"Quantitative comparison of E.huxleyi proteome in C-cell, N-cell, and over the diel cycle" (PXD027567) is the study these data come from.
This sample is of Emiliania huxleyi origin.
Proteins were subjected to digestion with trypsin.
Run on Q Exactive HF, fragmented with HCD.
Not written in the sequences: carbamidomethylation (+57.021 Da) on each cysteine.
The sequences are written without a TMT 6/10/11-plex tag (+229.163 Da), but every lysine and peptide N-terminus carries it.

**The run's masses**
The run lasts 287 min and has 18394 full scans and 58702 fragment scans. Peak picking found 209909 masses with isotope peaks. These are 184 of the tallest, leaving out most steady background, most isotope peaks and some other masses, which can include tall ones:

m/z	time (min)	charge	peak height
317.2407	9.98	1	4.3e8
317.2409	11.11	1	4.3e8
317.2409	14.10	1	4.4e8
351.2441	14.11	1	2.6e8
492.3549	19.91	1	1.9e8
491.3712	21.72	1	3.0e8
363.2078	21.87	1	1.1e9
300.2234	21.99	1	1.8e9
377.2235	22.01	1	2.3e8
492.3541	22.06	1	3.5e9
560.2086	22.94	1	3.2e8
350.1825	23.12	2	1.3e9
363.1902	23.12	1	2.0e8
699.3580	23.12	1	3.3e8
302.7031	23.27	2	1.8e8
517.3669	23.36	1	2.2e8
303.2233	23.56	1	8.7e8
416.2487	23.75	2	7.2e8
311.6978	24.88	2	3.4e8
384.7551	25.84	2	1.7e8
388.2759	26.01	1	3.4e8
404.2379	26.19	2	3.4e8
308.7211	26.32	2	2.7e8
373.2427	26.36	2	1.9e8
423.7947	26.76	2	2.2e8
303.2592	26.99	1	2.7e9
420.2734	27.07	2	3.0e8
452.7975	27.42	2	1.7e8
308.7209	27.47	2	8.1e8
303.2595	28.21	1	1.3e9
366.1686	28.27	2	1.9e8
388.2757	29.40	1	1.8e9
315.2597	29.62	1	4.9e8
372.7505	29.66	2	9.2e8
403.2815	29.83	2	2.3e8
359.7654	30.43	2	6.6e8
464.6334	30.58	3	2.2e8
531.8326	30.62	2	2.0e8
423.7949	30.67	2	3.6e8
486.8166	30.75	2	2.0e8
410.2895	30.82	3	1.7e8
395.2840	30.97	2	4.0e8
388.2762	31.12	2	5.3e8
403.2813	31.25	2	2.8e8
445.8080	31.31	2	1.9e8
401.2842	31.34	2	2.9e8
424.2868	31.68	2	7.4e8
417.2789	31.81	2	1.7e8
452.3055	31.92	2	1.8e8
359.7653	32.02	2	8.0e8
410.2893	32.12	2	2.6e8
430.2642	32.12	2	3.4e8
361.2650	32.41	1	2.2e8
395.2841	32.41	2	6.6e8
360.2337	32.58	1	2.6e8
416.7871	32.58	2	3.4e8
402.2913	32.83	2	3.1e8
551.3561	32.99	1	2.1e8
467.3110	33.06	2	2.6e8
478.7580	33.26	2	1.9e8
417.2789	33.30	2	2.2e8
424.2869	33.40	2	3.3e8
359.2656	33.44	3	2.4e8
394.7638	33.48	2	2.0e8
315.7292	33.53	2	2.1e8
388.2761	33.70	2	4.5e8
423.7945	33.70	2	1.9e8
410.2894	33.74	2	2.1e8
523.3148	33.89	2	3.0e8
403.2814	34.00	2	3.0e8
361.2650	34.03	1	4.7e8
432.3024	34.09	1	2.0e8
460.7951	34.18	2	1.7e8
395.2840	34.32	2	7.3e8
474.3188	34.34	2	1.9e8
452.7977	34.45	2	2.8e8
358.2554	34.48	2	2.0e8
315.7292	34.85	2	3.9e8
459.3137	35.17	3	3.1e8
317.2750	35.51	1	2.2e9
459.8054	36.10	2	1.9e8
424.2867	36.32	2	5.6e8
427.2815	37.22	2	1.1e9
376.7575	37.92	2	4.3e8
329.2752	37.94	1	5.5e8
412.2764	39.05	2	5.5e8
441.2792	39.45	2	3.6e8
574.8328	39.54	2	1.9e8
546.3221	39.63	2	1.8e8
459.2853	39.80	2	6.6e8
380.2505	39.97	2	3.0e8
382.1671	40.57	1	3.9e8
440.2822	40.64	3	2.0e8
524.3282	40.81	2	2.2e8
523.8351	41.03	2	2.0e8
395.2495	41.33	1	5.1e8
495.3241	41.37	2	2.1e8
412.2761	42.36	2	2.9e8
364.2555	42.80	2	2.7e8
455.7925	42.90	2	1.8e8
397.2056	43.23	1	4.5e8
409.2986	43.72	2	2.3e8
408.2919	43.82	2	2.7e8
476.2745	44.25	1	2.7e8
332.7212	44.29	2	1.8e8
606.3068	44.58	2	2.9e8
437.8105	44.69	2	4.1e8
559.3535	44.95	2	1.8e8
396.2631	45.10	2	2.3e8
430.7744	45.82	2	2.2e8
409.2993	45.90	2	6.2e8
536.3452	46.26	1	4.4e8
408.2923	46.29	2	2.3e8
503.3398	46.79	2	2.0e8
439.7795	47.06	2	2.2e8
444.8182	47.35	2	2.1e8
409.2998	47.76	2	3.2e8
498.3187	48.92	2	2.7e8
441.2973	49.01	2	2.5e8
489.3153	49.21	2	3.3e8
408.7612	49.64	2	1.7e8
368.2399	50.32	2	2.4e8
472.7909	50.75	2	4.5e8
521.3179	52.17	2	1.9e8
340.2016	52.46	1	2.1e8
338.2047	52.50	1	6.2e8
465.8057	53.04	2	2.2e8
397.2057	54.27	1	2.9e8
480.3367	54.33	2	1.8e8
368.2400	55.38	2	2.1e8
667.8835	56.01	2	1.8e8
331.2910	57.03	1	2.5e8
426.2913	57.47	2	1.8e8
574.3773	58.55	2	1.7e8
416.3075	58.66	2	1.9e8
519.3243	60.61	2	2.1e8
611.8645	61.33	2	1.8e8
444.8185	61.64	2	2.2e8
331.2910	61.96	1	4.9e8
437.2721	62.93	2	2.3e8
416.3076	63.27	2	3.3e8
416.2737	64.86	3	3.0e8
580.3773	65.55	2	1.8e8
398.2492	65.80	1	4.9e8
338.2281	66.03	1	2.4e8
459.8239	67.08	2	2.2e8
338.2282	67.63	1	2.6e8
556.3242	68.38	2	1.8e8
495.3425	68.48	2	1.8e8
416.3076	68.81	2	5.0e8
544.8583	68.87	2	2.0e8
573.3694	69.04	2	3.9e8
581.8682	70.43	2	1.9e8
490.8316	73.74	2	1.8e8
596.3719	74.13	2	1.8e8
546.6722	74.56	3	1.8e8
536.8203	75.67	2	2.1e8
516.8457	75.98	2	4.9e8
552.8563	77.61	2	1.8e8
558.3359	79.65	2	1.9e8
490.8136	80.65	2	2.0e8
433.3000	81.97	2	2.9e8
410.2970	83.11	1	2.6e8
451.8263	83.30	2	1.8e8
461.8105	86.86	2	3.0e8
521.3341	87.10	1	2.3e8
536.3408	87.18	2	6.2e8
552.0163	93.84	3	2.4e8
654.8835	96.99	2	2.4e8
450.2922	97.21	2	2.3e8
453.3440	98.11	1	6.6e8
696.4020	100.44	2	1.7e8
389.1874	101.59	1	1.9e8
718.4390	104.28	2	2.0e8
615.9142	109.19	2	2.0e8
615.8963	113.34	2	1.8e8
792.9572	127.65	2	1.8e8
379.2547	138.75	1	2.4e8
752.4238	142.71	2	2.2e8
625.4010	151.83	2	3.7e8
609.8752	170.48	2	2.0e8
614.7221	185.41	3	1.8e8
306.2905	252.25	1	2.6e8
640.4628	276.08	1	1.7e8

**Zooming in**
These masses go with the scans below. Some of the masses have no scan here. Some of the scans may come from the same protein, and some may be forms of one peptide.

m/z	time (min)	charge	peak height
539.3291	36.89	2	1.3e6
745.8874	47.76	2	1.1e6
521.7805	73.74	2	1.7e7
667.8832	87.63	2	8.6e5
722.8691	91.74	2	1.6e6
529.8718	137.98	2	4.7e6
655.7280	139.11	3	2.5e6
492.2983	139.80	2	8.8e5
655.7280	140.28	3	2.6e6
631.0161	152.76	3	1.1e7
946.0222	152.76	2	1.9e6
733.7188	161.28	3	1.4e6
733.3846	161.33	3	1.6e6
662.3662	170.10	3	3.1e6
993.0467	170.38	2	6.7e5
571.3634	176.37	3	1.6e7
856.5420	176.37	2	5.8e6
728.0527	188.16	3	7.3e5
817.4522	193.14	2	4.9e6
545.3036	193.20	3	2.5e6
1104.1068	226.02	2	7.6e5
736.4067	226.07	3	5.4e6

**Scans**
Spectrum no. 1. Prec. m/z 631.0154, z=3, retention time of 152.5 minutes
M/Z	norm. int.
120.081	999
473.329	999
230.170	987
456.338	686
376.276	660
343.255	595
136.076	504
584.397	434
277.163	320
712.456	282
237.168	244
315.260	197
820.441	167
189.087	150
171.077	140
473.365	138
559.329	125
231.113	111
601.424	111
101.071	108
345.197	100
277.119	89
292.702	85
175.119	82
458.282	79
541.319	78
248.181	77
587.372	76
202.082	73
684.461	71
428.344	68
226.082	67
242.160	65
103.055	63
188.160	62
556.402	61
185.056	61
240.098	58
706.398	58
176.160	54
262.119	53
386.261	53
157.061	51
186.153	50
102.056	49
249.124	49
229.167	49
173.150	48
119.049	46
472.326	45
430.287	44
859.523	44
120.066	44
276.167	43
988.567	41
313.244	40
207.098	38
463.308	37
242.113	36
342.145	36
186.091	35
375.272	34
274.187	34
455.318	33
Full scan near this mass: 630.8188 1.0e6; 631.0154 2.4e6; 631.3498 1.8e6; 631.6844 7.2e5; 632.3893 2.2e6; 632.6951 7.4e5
What it could be:
  LLQQFENSDNPK (confidence 0.99)
Marked peaks: 120.081: immonium F, 473.329: y2, 230.170: tag ion, 456.338: b2, 376.276: y1, 343.255: b1, 584.397: b3, 712.456: b4, 237.168: y2++, 315.260: a1, 101.071: immonium Q, 277.119: FE internal, 587.372: y3, 202.082: NS internal, 684.461: a4, 428.344: a2, 556.402: a3, 102.056: immonium E, 249.124: FE-CO internal, 859.523: b5, 988.567: b6, 455.318: y2-H2O

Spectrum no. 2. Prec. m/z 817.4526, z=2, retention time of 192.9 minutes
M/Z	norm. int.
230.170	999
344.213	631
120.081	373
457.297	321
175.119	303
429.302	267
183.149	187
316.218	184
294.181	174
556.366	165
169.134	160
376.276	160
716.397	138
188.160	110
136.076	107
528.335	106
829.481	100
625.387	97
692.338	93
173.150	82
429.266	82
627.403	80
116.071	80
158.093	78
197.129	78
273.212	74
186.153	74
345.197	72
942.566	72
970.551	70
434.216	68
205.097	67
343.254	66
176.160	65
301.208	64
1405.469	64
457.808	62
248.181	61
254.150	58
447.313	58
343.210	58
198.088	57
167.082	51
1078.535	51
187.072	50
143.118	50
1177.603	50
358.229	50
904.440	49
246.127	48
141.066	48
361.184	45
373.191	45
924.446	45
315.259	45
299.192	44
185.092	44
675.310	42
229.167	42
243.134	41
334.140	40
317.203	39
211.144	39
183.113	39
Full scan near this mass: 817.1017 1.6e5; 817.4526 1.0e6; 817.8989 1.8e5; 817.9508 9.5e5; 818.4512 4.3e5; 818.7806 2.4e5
What it could be:
  NIVCIIPSFGER (confidence 0.99)
Marked peaks: 230.170: tag ion, 344.213: b1, 120.081: immonium F, 457.297: b2, 175.119: y1, 429.302: a2, 183.149: IP-CO internal, 316.218: a1, 556.366: b3, 716.397: b4, 829.481: b5, 692.338: y6, 158.093: y1-NH3, 942.566: b6, 205.097: FG internal, 167.082: PS-H2O internal, 1078.535: y9, 187.072: GE internal, 1177.603: y10, 361.184: y3, 373.191: IVC internal, 185.092: PS internal, 675.310: y6-NH3, 334.140: FGE internal, 211.144: IP internal

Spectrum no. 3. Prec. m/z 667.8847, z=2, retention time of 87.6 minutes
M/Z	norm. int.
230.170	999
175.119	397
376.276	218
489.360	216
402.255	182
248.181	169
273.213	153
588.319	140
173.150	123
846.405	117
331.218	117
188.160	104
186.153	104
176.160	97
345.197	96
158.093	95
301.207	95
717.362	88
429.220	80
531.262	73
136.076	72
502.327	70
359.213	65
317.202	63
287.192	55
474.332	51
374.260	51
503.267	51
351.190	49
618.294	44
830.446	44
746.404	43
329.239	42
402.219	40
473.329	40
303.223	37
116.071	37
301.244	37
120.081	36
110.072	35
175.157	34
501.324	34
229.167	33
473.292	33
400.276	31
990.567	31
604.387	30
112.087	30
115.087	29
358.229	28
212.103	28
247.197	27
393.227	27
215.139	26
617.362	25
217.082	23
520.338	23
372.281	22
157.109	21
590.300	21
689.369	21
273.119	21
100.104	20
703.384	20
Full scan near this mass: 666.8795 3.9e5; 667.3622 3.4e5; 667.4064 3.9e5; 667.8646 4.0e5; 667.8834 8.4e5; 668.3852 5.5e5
What it could be:
  DGESIDLK (confidence 0.99)
Marked peaks: 230.170: tag ion, 376.276: y1, 489.360: y2, 846.405: b6, 345.197: b1, 531.262: b3, 317.202: a1, 503.267: a3, 618.294: b4, 402.219: b2, 990.567: y7, 604.387: y3, 590.300: a4

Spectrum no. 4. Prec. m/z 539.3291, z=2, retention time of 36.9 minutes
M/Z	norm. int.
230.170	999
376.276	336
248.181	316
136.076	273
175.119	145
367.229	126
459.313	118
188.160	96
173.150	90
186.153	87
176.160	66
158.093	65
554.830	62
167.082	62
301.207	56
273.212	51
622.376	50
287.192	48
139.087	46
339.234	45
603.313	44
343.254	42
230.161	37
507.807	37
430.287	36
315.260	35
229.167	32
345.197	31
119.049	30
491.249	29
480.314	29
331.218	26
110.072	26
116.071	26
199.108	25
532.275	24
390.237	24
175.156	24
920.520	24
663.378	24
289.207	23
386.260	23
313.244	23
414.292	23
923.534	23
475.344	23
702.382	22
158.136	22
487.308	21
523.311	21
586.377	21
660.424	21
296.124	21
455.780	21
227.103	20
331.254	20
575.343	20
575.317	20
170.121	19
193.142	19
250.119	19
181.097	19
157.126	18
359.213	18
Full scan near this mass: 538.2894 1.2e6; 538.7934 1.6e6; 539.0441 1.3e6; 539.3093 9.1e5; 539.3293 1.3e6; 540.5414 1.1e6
What it could be:
  GMGGAVK (confidence 0.90)
Marked peaks: 230.170: tag ion, 376.276: y1, 287.192: b1, 603.313: b5, 532.275: b4, 390.237: a2, 475.344: y2, 702.382: b6, 586.377: y4-NH3, 660.424: y5, 575.317: a5

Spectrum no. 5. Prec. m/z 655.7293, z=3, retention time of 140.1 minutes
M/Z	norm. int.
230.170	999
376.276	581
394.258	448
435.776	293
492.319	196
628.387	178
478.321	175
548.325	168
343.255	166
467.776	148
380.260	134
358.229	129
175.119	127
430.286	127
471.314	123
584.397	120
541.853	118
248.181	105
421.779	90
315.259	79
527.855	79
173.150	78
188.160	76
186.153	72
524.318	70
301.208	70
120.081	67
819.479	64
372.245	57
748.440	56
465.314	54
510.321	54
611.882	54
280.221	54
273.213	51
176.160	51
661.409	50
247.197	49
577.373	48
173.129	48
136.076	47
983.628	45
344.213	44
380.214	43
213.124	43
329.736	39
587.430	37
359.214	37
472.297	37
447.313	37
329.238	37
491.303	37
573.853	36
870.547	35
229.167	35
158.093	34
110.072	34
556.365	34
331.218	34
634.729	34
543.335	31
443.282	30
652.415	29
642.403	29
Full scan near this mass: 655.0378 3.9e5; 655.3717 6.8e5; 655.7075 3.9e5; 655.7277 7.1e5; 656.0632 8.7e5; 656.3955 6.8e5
What it could be:
  KAEM[Oxidation]IVASLGDK (confidence 0.99)
Marked peaks: 230.170: tag ion, 376.276: y1, 394.258: b3++, 548.325: y3, 467.776: b4++, 524.318: b5++, 819.479: y6, 748.440: y5, 661.409: y4, 983.628: b5-CH4SO, 329.736: b2++, 587.430: b1, 491.303: y2, 573.853: b6++, 870.547: b4-CH4SO

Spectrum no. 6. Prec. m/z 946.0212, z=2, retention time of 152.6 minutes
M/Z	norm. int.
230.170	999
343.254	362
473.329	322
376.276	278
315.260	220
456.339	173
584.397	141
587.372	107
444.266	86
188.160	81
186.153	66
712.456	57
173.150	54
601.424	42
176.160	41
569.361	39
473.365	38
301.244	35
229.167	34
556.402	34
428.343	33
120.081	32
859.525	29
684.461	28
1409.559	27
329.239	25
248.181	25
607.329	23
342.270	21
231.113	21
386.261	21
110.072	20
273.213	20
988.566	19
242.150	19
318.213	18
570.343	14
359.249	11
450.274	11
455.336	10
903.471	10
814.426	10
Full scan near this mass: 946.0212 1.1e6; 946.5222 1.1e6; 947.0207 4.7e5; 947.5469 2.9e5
Same neutral mass as scan 1, at another charge and at about the same time. The peaks in common include that scan's b2, b3, b4, b5, b6, y1, y2 and y3.
What it could be:
  LLQQFENSDNPK (confidence 0.99)
Marked peaks: 230.170: tag ion, 343.254: b1, 473.329: y2, 376.276: y1, 315.260: a1, 456.339: b2, 584.397: b3, 587.372: y3, 712.456: b4, 569.361: y3-H2O, 556.402: a3, 428.343: a2, 120.081: immonium F, 859.525: b5, 684.461: a4, 988.566: b6, 242.150: LQ internal, 570.343: y3-NH3, 359.249: y1-NH3, 903.471: y6

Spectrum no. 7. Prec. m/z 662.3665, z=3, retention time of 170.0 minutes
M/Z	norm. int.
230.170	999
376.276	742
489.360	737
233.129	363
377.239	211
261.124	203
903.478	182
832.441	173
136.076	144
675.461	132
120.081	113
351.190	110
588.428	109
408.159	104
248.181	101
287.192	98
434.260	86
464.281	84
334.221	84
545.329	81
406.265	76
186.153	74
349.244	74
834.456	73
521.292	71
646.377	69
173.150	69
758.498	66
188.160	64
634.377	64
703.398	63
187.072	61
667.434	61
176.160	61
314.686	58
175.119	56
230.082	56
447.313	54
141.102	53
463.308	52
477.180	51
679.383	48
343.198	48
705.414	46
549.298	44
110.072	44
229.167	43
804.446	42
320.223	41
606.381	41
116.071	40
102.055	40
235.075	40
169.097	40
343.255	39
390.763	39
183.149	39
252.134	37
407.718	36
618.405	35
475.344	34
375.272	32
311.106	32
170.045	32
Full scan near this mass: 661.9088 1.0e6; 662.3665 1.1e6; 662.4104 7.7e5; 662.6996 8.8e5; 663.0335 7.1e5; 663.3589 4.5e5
What it could be:
  FPATGEAPYM[Oxidation]SVLK (confidence 0.99)
Marked peaks: 230.170: tag ion, 376.276: y1, 489.360: y2, 377.239: b1, 903.478: b7, 832.441: b6, 136.076: immonium Y, 675.461: y4, 120.081: immonium F, 588.428: y3, 408.159: PYM[Oxidation] internal, 545.329: b3, 349.244: a1, 646.377: b4, 758.498: y5-CH4SO, 703.398: b5, 804.446: a6, 102.055: immonium E
Apparently also in the isolation window: GFSLAELK, 2+, precursor 661.91. Ions: 434.260: b2, 521.292: b3, 618.405: y3, 634.377: b4, 705.414: b5, 834.456: b6

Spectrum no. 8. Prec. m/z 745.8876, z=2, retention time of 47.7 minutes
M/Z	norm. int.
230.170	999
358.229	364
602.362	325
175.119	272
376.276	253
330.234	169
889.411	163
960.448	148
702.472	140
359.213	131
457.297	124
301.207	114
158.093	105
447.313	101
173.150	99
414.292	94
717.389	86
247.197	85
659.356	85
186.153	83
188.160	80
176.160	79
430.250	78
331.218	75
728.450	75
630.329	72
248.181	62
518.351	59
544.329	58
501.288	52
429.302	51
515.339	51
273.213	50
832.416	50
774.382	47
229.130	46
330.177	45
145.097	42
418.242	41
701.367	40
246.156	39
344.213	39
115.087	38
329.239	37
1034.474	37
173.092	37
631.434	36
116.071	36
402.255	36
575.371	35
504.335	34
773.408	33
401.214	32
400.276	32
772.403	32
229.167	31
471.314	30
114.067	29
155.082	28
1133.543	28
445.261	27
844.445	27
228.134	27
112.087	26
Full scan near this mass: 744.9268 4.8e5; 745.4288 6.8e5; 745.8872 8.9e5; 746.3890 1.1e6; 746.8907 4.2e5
What it could be:
  QVSDDDAIATAR (confidence 0.99)
Marked peaks: 230.170: tag ion, 358.229: b1, 602.362: y6, 175.119: y1, 330.234: a1, 889.411: b6, 960.448: b7, 457.297: b2, 158.093: y1-NH3, 717.389: y7, 659.356: b4, 544.329: b3, 429.302: a2, 832.416: y8, 774.382: b5, 229.130: y2-NH3, 330.177: y3-NH3, 418.242: y4, 246.156: y2, 1034.474: y10, 401.214: y4-NH3, 1133.543: y11, 112.087: immonium R-NH3

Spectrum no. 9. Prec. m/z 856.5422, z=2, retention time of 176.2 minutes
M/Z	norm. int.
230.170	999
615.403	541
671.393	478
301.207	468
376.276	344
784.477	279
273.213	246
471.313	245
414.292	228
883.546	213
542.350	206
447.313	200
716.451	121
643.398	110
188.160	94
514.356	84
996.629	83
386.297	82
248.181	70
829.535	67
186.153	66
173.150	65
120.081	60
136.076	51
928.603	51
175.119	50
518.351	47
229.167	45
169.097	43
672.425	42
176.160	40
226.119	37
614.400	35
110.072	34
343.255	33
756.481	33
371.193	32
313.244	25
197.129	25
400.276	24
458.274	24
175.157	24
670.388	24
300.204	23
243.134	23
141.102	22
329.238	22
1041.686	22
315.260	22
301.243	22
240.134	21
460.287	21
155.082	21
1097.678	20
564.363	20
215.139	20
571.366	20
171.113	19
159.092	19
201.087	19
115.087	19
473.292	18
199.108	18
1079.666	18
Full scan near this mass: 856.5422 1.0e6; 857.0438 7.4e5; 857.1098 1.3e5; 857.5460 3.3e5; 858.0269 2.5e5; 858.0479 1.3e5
What it could be:
  ALGAELVLTPAAK (confidence 0.99)
Marked peaks: 230.170: tag ion, 615.403: y4, 671.393: b5, 301.207: b1, 376.276: y1, 784.477: b6, 273.213: a1, 471.313: b3, 414.292: b2, 883.546: b7, 542.350: b4, 447.313: y2, 716.451: y5, 643.398: a5, 514.356: a4, 996.629: b8, 386.297: a2, 829.535: y6, 928.603: y7, 518.351: y3, 169.097: PA internal, 756.481: a6, 371.193: LGAE internal, 197.129: LT-H2O internal, 243.134: EL internal, 141.102: PA-CO internal, 1041.686: y8, 240.134: PAA internal, 1097.678: b9, 215.139: LT internal, 171.113: LG internal, 201.087: AE internal, 199.108: TP internal, 1079.666: b9-H2O

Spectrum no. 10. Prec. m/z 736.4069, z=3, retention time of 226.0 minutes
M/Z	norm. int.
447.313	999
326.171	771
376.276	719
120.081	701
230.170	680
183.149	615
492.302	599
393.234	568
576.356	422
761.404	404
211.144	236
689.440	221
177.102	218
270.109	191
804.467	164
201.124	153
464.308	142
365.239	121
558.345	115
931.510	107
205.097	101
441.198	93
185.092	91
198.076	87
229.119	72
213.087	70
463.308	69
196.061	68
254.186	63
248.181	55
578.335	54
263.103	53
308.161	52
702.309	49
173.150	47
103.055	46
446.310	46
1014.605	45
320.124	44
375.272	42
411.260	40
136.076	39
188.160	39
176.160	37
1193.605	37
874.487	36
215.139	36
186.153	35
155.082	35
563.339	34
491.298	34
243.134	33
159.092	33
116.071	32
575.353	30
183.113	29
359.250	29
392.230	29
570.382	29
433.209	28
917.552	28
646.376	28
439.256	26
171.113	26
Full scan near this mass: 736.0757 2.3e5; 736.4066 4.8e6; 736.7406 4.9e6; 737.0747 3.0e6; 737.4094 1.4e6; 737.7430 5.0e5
What it could be:
  YVPGDLGFDPLDLEAK (confidence 0.99)
Marked peaks: 447.313: y2, 326.171: DPL internal, 376.276: y1, 120.081: immonium F, 230.170: tag ion, 183.149: PL-CO internal, 492.302: b2, 393.234: b1, 576.356: y3, 761.404: b5, 211.144: PL internal, 689.440: y4, 177.102: GF-CO internal, 270.109: PGD internal, 804.467: y5, 201.124: DL-CO internal, 464.308: a2, 365.239: a1, 558.345: y3-H2O, 931.510: b7, 205.097: GF internal, 441.198: DPLD internal, 185.092: DP-CO internal, 229.119: DL internal, 213.087: DP internal, 263.103: FD internal, 1014.605: y7, 320.124: GFD internal, 136.076: immonium Y, 1193.605: b9, 874.487: b6, 215.139: LE-CO internal, 155.082: PG internal, 243.134: LE internal, 359.250: y1-NH3, 433.209: DLGF internal, 917.552: y6, 646.376: b4, 439.256: PLDL internal, 171.113: LG internal

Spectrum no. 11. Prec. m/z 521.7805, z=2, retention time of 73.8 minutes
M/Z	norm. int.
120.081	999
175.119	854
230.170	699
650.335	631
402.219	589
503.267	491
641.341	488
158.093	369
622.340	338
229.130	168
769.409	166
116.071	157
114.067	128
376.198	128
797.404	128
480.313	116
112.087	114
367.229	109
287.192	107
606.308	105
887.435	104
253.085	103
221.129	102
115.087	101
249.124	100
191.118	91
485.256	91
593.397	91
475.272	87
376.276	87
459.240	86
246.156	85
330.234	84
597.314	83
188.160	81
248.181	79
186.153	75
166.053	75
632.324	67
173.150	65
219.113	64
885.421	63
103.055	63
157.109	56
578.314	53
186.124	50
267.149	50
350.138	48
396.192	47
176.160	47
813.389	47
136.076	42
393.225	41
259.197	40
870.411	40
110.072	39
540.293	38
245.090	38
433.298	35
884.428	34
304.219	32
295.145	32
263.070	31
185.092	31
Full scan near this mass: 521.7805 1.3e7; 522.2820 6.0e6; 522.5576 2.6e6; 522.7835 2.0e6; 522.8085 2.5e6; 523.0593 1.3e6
What it could be:
  GDTFFAR (confidence 0.95)
Marked peaks: 120.081: immonium F, 175.119: y1, 230.170: tag ion, 650.335: b4, 402.219: b2, 503.267: b3, 641.341: y5, 158.093: y1-NH3, 622.340: a4, 229.130: y2-NH3, 769.409: a5, 376.198: y3-NH3, 797.404: b5, 112.087: immonium R-NH3, 287.192: b1, 221.129: TF-CO internal, 249.124: TF internal, 191.118: FA-CO internal, 485.256: b3-H2O, 475.272: a3, 246.156: y2, 632.324: b4-H2O, 219.113: FA internal, 157.109: y1-H2O, 267.149: FF-CO internal, 396.192: TFF internal, 393.225: y3, 259.197: a1, 540.293: y4, 295.145: FF internal

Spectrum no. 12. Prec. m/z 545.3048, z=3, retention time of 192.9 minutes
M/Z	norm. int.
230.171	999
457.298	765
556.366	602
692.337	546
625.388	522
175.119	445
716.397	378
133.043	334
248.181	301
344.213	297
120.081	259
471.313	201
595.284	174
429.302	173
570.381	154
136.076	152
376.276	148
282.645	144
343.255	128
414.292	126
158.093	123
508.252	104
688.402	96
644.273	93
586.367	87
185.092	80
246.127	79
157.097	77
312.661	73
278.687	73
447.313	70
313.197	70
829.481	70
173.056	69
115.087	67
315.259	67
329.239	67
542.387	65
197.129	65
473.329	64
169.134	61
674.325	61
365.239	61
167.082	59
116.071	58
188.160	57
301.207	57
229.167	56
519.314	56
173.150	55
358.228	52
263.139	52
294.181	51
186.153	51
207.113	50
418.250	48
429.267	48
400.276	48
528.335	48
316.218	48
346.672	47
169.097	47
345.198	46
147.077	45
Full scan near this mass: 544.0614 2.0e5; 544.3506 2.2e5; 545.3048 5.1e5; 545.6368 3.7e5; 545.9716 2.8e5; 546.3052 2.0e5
Same neutral mass as scan 2, at another charge and at about the same time. Shared peaks include scan 2's b1, b2, b3, b4, b5, y1 and y6.
What it could be:
  NIVCIIPSFGER (confidence 0.99)
Marked peaks: 230.171: tag ion, 457.298: b2, 556.366: b3, 692.337: y6, 175.119: y1, 716.397: b4, 133.043: immonium C(cam), 344.213: b1, 120.081: immonium F, 595.284: y5, 429.302: a2, 158.093: y1-NH3, 508.252: y4, 688.402: a4, 185.092: PS internal, 157.097: PS-CO internal, 829.481: b5, 674.325: y6-H2O, 167.082: PS-H2O internal, 316.218: a1, 346.672: y6++

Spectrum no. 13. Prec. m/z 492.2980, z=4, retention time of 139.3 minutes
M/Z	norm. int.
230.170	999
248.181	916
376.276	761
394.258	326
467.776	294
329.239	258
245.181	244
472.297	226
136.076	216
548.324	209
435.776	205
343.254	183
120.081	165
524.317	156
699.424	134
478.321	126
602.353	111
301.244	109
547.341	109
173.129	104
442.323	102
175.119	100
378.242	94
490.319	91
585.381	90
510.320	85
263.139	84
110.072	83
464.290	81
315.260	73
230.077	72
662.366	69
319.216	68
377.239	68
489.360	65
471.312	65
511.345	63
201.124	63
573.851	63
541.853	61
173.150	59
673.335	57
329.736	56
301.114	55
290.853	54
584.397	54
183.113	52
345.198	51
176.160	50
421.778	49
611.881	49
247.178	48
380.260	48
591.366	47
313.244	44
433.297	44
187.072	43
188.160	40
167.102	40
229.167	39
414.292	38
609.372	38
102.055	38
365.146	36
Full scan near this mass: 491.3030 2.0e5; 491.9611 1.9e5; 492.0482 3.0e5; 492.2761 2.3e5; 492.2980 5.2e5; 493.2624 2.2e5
What it could be:
  KAEM[Oxidation]IVASLGDK as its M+1 isotope (confidence 0.99)
Marked peaks: 230.170: tag ion, 376.276: y1, 394.258: b3++, 467.776: b4++, 548.324: y3, 524.317: b5++, 573.851: b6++, 329.736: b2++, 609.372: b7++, 102.055: immonium E

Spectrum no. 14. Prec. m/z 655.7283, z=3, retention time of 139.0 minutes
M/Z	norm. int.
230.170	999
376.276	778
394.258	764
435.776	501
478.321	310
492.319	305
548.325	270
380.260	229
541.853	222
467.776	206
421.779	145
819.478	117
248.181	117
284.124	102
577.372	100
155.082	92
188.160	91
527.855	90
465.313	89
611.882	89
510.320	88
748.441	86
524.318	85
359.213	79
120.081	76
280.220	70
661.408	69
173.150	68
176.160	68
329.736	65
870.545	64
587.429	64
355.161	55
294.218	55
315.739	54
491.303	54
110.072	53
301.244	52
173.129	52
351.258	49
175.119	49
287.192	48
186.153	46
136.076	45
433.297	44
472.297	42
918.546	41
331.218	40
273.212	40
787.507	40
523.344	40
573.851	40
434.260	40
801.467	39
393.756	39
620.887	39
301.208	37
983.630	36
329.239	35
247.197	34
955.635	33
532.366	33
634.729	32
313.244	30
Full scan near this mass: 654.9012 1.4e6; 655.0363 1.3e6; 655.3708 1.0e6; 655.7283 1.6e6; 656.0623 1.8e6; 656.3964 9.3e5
The same precursor as scan 5. The peaks in common include that scan's b5++, b6++, y1, y2, y3, y4, y5 and y6.
What it could be:
  KAEM[Oxidation]IVASLGDK (confidence 0.99)
Marked peaks: 230.170: tag ion, 376.276: y1, 394.258: b3++, 548.325: y3, 467.776: b4++, 819.478: y6, 748.441: y5, 524.318: b5++, 661.408: y4, 329.736: b2++, 870.545: b4-CH4SO, 587.429: b1, 294.218: b1++, 491.303: y2, 918.546: y7, 787.507: b3, 573.851: b6++, 801.467: y6-H2O, 983.630: b5-CH4SO

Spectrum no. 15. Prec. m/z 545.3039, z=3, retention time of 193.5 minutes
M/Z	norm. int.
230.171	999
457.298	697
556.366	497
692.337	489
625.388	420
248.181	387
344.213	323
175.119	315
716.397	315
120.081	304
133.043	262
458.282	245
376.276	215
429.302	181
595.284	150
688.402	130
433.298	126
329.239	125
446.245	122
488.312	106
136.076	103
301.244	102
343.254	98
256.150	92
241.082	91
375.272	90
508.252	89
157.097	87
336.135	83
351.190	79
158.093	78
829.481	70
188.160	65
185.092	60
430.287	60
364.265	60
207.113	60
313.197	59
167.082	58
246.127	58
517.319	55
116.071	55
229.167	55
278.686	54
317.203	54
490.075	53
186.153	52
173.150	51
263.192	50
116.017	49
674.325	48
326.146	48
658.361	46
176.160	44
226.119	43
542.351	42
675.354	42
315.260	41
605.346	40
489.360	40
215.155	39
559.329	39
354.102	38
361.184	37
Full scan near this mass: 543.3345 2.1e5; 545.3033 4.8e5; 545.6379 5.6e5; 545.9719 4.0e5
The same neutral mass as scan 2, in a different charge state. The peaks in common include that scan's b1, b2, b3, b4, b5, y1, y3 and y6.
What it could be:
  NIVCIIPSFGER (confidence 0.99)
Marked peaks: 230.171: tag ion, 457.298: b2, 556.366: b3, 692.337: y6, 344.213: b1, 175.119: y1, 716.397: b4, 120.081: immonium F, 133.043: immonium C(cam), 429.302: a2, 595.284: y5, 688.402: a4, 508.252: y4, 158.093: y1-NH3, 829.481: b5, 674.325: y6-H2O, 361.184: y3

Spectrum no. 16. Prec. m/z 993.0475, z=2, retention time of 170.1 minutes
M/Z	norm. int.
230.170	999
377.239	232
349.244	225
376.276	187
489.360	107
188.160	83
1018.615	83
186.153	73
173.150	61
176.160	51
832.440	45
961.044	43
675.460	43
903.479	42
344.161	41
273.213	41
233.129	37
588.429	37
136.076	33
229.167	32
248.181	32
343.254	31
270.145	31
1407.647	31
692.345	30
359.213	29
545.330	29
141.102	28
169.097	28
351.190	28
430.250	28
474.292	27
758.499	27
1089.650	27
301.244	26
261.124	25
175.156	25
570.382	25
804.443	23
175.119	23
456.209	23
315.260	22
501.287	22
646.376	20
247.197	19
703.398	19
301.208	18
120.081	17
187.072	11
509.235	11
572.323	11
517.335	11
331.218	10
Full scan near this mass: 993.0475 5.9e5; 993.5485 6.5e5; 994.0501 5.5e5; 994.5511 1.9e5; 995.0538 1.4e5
The same neutral mass as scan 7, at another charge and at about the same time. Recurring here: that scan's b4, b5, b6, b7, y1, y2, y3 and y4.
What it could be:
  FPATGEAPYM[Oxidation]SVLK (confidence 0.99)
Marked peaks: 230.170: tag ion, 377.239: b1, 349.244: a1, 376.276: y1, 489.360: y2, 1018.615: y7-CH4SO, 832.440: b6, 961.044: parent-CH4SO++, 675.460: y4, 903.479: b7, 588.429: y3, 136.076: immonium Y, 270.145: PAT internal, 545.330: b3, 474.292: b2, 758.499: y5-CH4SO, 1089.650: y8-CH4SO, 804.443: a6, 456.209: PATGE internal, 646.376: b4, 703.398: b5, 120.081: immonium F, 517.335: a3

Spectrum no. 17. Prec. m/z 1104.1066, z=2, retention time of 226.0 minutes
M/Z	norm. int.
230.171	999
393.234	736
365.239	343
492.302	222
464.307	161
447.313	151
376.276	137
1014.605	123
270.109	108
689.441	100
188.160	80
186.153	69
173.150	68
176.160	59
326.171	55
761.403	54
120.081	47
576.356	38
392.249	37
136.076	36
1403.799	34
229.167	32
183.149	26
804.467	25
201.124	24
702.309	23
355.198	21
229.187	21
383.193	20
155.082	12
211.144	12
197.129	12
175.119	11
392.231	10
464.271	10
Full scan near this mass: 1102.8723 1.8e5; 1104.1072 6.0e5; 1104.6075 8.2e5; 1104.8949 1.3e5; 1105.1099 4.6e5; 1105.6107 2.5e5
The same neutral mass as scan 10, in a different charge state and at about the same time. Recurring here: scan 10's b2, b5, y1, y2, y3, y4, y5 and y7.
What it could be:
  YVPGDLGFDPLDLEAK (confidence 0.99)
Marked peaks: 230.171: tag ion, 393.234: b1, 365.239: a1, 492.302: b2, 464.307: a2, 447.313: y2, 376.276: y1, 1014.605: y7, 270.109: PGD internal, 689.441: y4, 326.171: DPL internal, 761.403: b5, 120.081: immonium F, 576.356: y3, 136.076: immonium Y, 183.149: PL-CO internal, 804.467: y5, 383.193: PGDL internal, 155.082: PG internal, 211.144: PL internal, 197.129: VP internal

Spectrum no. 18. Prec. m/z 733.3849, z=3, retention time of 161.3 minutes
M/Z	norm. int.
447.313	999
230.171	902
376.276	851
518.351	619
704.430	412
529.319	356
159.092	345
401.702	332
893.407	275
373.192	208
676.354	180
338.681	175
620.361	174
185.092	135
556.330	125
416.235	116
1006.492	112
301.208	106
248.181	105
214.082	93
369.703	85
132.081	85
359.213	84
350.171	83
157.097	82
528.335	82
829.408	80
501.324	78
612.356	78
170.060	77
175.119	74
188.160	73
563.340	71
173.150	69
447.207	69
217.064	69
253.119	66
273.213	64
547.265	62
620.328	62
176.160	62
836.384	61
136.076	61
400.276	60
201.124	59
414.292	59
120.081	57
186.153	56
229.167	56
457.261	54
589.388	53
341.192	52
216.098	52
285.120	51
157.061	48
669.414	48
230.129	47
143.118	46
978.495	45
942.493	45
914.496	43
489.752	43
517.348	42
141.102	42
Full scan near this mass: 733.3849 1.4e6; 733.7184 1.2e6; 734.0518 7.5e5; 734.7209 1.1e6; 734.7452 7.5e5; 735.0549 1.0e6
What it could be:
  EGLM[Oxidation]CGISSGASVWAAK (confidence 0.99)
Marked peaks: 447.313: y2, 230.171: tag ion, 376.276: y1, 518.351: y3, 704.430: y4, 529.319: b3, 159.092: immonium W, 893.407: b6, 676.354: b4, 416.235: b2, 1006.492: b7, 359.213: b1, 829.408: b6-CH4SO, 501.324: a3, 612.356: b4-CH4SO, 836.384: b5, 201.124: IS internal, 216.098: SGA internal, 978.495: a7, 942.493: b7-CH4SO

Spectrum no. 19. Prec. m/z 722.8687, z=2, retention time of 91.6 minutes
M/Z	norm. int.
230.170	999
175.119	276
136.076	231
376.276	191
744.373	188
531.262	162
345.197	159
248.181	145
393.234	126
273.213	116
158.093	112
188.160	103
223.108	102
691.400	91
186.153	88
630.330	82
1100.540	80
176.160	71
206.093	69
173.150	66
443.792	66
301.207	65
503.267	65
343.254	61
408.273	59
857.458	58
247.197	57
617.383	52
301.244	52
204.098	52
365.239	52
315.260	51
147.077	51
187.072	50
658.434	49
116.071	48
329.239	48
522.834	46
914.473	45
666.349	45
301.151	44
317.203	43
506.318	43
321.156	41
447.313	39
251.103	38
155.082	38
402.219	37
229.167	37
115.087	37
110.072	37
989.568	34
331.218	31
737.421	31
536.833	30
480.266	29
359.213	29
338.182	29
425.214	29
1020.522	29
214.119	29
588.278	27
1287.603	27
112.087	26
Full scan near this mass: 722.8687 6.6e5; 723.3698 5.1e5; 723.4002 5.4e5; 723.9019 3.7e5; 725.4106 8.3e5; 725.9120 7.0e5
What it could be: not identified

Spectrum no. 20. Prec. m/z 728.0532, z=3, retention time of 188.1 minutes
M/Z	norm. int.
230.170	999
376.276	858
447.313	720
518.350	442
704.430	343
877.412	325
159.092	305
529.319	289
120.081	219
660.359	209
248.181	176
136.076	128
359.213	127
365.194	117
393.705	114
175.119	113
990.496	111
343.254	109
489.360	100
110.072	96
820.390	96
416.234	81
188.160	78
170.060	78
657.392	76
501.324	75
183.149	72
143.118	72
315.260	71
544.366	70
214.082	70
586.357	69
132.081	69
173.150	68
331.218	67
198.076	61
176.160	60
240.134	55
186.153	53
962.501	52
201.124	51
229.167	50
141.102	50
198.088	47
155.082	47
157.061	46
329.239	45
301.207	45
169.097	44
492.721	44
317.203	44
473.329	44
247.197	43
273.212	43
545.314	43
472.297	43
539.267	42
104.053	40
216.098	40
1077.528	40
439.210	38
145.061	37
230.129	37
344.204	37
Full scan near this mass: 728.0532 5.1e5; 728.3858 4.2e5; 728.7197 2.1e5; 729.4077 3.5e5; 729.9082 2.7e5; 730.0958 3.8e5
Relative to scan 18, the neutral mass is about 16.00 Da lighter. The peaks in common include that scan's b1, b2, b3, y1, y2, y3 and y4. Moved by the same mass: scan 18's b4 to 660.359, b5 to 820.390, b6 to 877.412, b7 to 990.496.
What it could be:
  EGLMCGISSGASVWAAK (confidence 0.99)
Marked peaks: 230.170: tag ion, 376.276: y1, 447.313: y2, 518.350: y3, 704.430: y4, 877.412: b6, 159.092: immonium W, 529.319: b3, 660.359: b4, 359.213: b1, 990.496: b7, 820.390: b5, 416.234: b2, 501.324: a3, 331.218: a1, 962.501: a7, 201.124: IS internal, 198.088: SGA-H2O internal, 104.053: immonium M, 216.098: SGA internal, 1077.528: b8, 145.061: SG internal, 344.204: y4-NH3++

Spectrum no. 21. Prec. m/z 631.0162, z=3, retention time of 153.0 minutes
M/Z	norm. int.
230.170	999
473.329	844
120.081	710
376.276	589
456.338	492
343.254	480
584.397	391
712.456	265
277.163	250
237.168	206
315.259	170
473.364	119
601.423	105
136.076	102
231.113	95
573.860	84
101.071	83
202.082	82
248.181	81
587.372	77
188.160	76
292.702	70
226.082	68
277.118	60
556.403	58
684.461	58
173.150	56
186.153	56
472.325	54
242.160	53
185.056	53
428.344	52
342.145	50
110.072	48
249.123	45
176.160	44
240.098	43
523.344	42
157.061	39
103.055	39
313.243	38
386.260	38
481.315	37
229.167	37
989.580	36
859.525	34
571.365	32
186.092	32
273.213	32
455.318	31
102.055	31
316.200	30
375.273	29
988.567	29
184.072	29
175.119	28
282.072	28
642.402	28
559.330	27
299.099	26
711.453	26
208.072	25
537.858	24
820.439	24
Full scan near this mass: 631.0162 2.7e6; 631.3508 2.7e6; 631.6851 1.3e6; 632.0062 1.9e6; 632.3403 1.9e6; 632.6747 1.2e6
Same neutral mass as scan 6, at another charge and at about the same time. The peaks in common include that scan's b2, b3, b4, b5, b6, y1, y2 and y3.
What it could be:
  LLQQFENSDNPK (confidence 0.99)
Marked peaks: 230.170: tag ion, 473.329: y2, 120.081: immonium F, 376.276: y1, 456.338: b2, 343.254: b1, 584.397: b3, 712.456: b4, 237.168: y2++, 315.259: a1, 101.071: immonium Q, 202.082: NS internal, 587.372: y3, 277.118: FE internal, 556.403: a3, 684.461: a4, 428.344: a2, 249.123: FE-CO internal, 859.525: b5, 455.318: y2-H2O, 102.055: immonium E, 988.567: b6, 184.072: NS-H2O internal

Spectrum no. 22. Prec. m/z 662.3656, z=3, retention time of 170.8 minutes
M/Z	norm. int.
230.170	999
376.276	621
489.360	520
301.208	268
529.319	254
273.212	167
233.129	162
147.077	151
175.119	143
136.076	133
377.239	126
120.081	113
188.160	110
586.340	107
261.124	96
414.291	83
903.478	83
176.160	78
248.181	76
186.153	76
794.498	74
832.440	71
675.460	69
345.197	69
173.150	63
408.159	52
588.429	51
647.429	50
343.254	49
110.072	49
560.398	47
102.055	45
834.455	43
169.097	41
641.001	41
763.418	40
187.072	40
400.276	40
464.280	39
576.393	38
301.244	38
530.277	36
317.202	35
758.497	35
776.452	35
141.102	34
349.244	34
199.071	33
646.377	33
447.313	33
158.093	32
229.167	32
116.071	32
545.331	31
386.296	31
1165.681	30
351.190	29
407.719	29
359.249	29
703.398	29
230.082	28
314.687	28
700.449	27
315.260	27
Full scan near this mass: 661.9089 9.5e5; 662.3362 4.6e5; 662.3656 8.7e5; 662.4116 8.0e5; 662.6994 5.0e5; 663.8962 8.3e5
Same precursor as scan 7. Recurring here: scan 7's b4, b5, b6, b7, y1, y2, y3 and y4.
What it could be:
  FPATGEAPYM[Oxidation]SVLK (confidence 0.99)
Marked peaks: 230.170: tag ion, 376.276: y1, 489.360: y2, 136.076: immonium Y, 377.239: b1, 120.081: immonium F, 903.478: b7, 832.440: b6, 675.460: y4, 408.159: PYM[Oxidation] internal, 588.429: y3, 102.055: immonium E, 758.497: y5-CH4SO, 349.244: a1, 646.377: b4, 545.331: b3, 359.249: y1-NH3, 703.398: b5

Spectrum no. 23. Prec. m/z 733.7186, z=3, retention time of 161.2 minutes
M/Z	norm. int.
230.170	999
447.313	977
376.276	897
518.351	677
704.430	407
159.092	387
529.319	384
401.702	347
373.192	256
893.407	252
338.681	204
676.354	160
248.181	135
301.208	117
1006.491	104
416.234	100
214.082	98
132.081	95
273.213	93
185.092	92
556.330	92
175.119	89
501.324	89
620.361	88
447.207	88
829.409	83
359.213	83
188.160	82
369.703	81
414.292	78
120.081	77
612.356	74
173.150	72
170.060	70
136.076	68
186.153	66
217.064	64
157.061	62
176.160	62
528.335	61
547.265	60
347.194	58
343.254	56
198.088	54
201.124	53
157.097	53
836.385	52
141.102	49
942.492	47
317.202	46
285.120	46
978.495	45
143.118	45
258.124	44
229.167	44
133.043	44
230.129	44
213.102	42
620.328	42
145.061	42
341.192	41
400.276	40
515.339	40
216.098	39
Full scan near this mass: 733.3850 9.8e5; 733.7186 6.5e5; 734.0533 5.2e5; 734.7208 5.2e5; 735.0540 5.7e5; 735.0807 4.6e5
What it could be:
  EGLM[Oxidation]CGISSGASVWAAK as its M+1 isotope (confidence 0.99)
Marked peaks: 230.170: tag ion, 447.313: y2, 376.276: y1, 518.351: y3, 704.430: y4, 159.092: immonium W, 529.319: b3, 893.407: b6, 676.354: b4, 1006.491: b7, 416.234: b2, 501.324: a3, 829.409: b6-CH4SO, 359.213: b1, 612.356: b4-CH4SO, 198.088: SGA-H2O internal, 201.124: IS internal, 836.385: b5, 942.492: b7-CH4SO, 978.495: a7, 258.124: WA internal, 133.043: immonium C(cam), 230.129: WA-CO internal, 145.061: SG internal, 216.098: SGA internal

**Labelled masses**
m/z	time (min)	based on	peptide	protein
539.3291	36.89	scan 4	GMGGAVK	Cysteine synthase (A0A7S3U072)
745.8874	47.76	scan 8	QVSDDDAIATAR	Cysteine synthase (A0A7S3U072)
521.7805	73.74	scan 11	GDTFFAR	Uncharacterized protein (R1DL81)
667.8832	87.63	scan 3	DGESIDLK	Transmembrane 9 superfamily member (A0A7S3WVW4)
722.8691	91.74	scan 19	unknown	-
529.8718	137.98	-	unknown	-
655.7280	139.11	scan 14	KAEM[Oxidation]IVASLGDK	Cysteine synthase (A0A7S3U072)
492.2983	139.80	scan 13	KAEM[Oxidation]IVASLGDK as its M+1 isotope	Cysteine synthase (A0A7S3U072)
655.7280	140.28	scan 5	KAEM[Oxidation]IVASLGDK	Cysteine synthase (A0A7S3U072)
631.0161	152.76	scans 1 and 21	LLQQFENSDNPK	Cysteine synthase (A0A7S3U072)
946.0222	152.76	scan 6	LLQQFENSDNPK	Cysteine synthase (A0A7S3U072)
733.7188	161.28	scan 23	EGLM[Oxidation]CGISSGASVWAAK as its M+1 isotope	Cysteine synthase (A0A7S3U072)
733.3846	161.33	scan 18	EGLM[Oxidation]CGISSGASVWAAK	Cysteine synthase (A0A7S3U072)
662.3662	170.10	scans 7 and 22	FPATGEAPYM[Oxidation]SVLK	Uncharacterized protein (R1DL81)
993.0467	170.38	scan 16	FPATGEAPYM[Oxidation]SVLK	Uncharacterized protein (R1DL81)
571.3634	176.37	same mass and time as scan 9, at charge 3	ALGAELVLTPAAK	Cysteine synthase (A0A7S3U072)
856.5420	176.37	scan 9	ALGAELVLTPAAK	Cysteine synthase (A0A7S3U072)
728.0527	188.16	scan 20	EGLMCGISSGASVWAAK	Cysteine synthase (A0A7S3U072)
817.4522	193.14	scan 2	NIVCIIPSFGER	Cysteine synthase (A0A7S3U072)
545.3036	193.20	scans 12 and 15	NIVCIIPSFGER	Cysteine synthase (A0A7S3U072)
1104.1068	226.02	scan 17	YVPGDLGFDPLDLEAK	Light harvesting protein (R1DSW2)
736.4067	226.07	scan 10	YVPGDLGFDPLDLEAK	Light harvesting protein (R1DSW2)

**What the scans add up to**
- Scans 1, 2, 4, 5, 6, 8, 9, 12, 13, 14, 15, 18, 20, 21 and 23: 7 peptides of Cysteine synthase (EHUX00137_LOCUS46485, A0A7S3U072). These scans cover residues 153-184, 187-198, 289-300, 306-322 and 334-345 of its 368 residues.
- Scans 7, 11, 16 and 22: 2 peptides of Uncharacterized protein (EMIHUDRAFT_455270, R1DL81). These scans cover residues 56-76 of its 129 residues.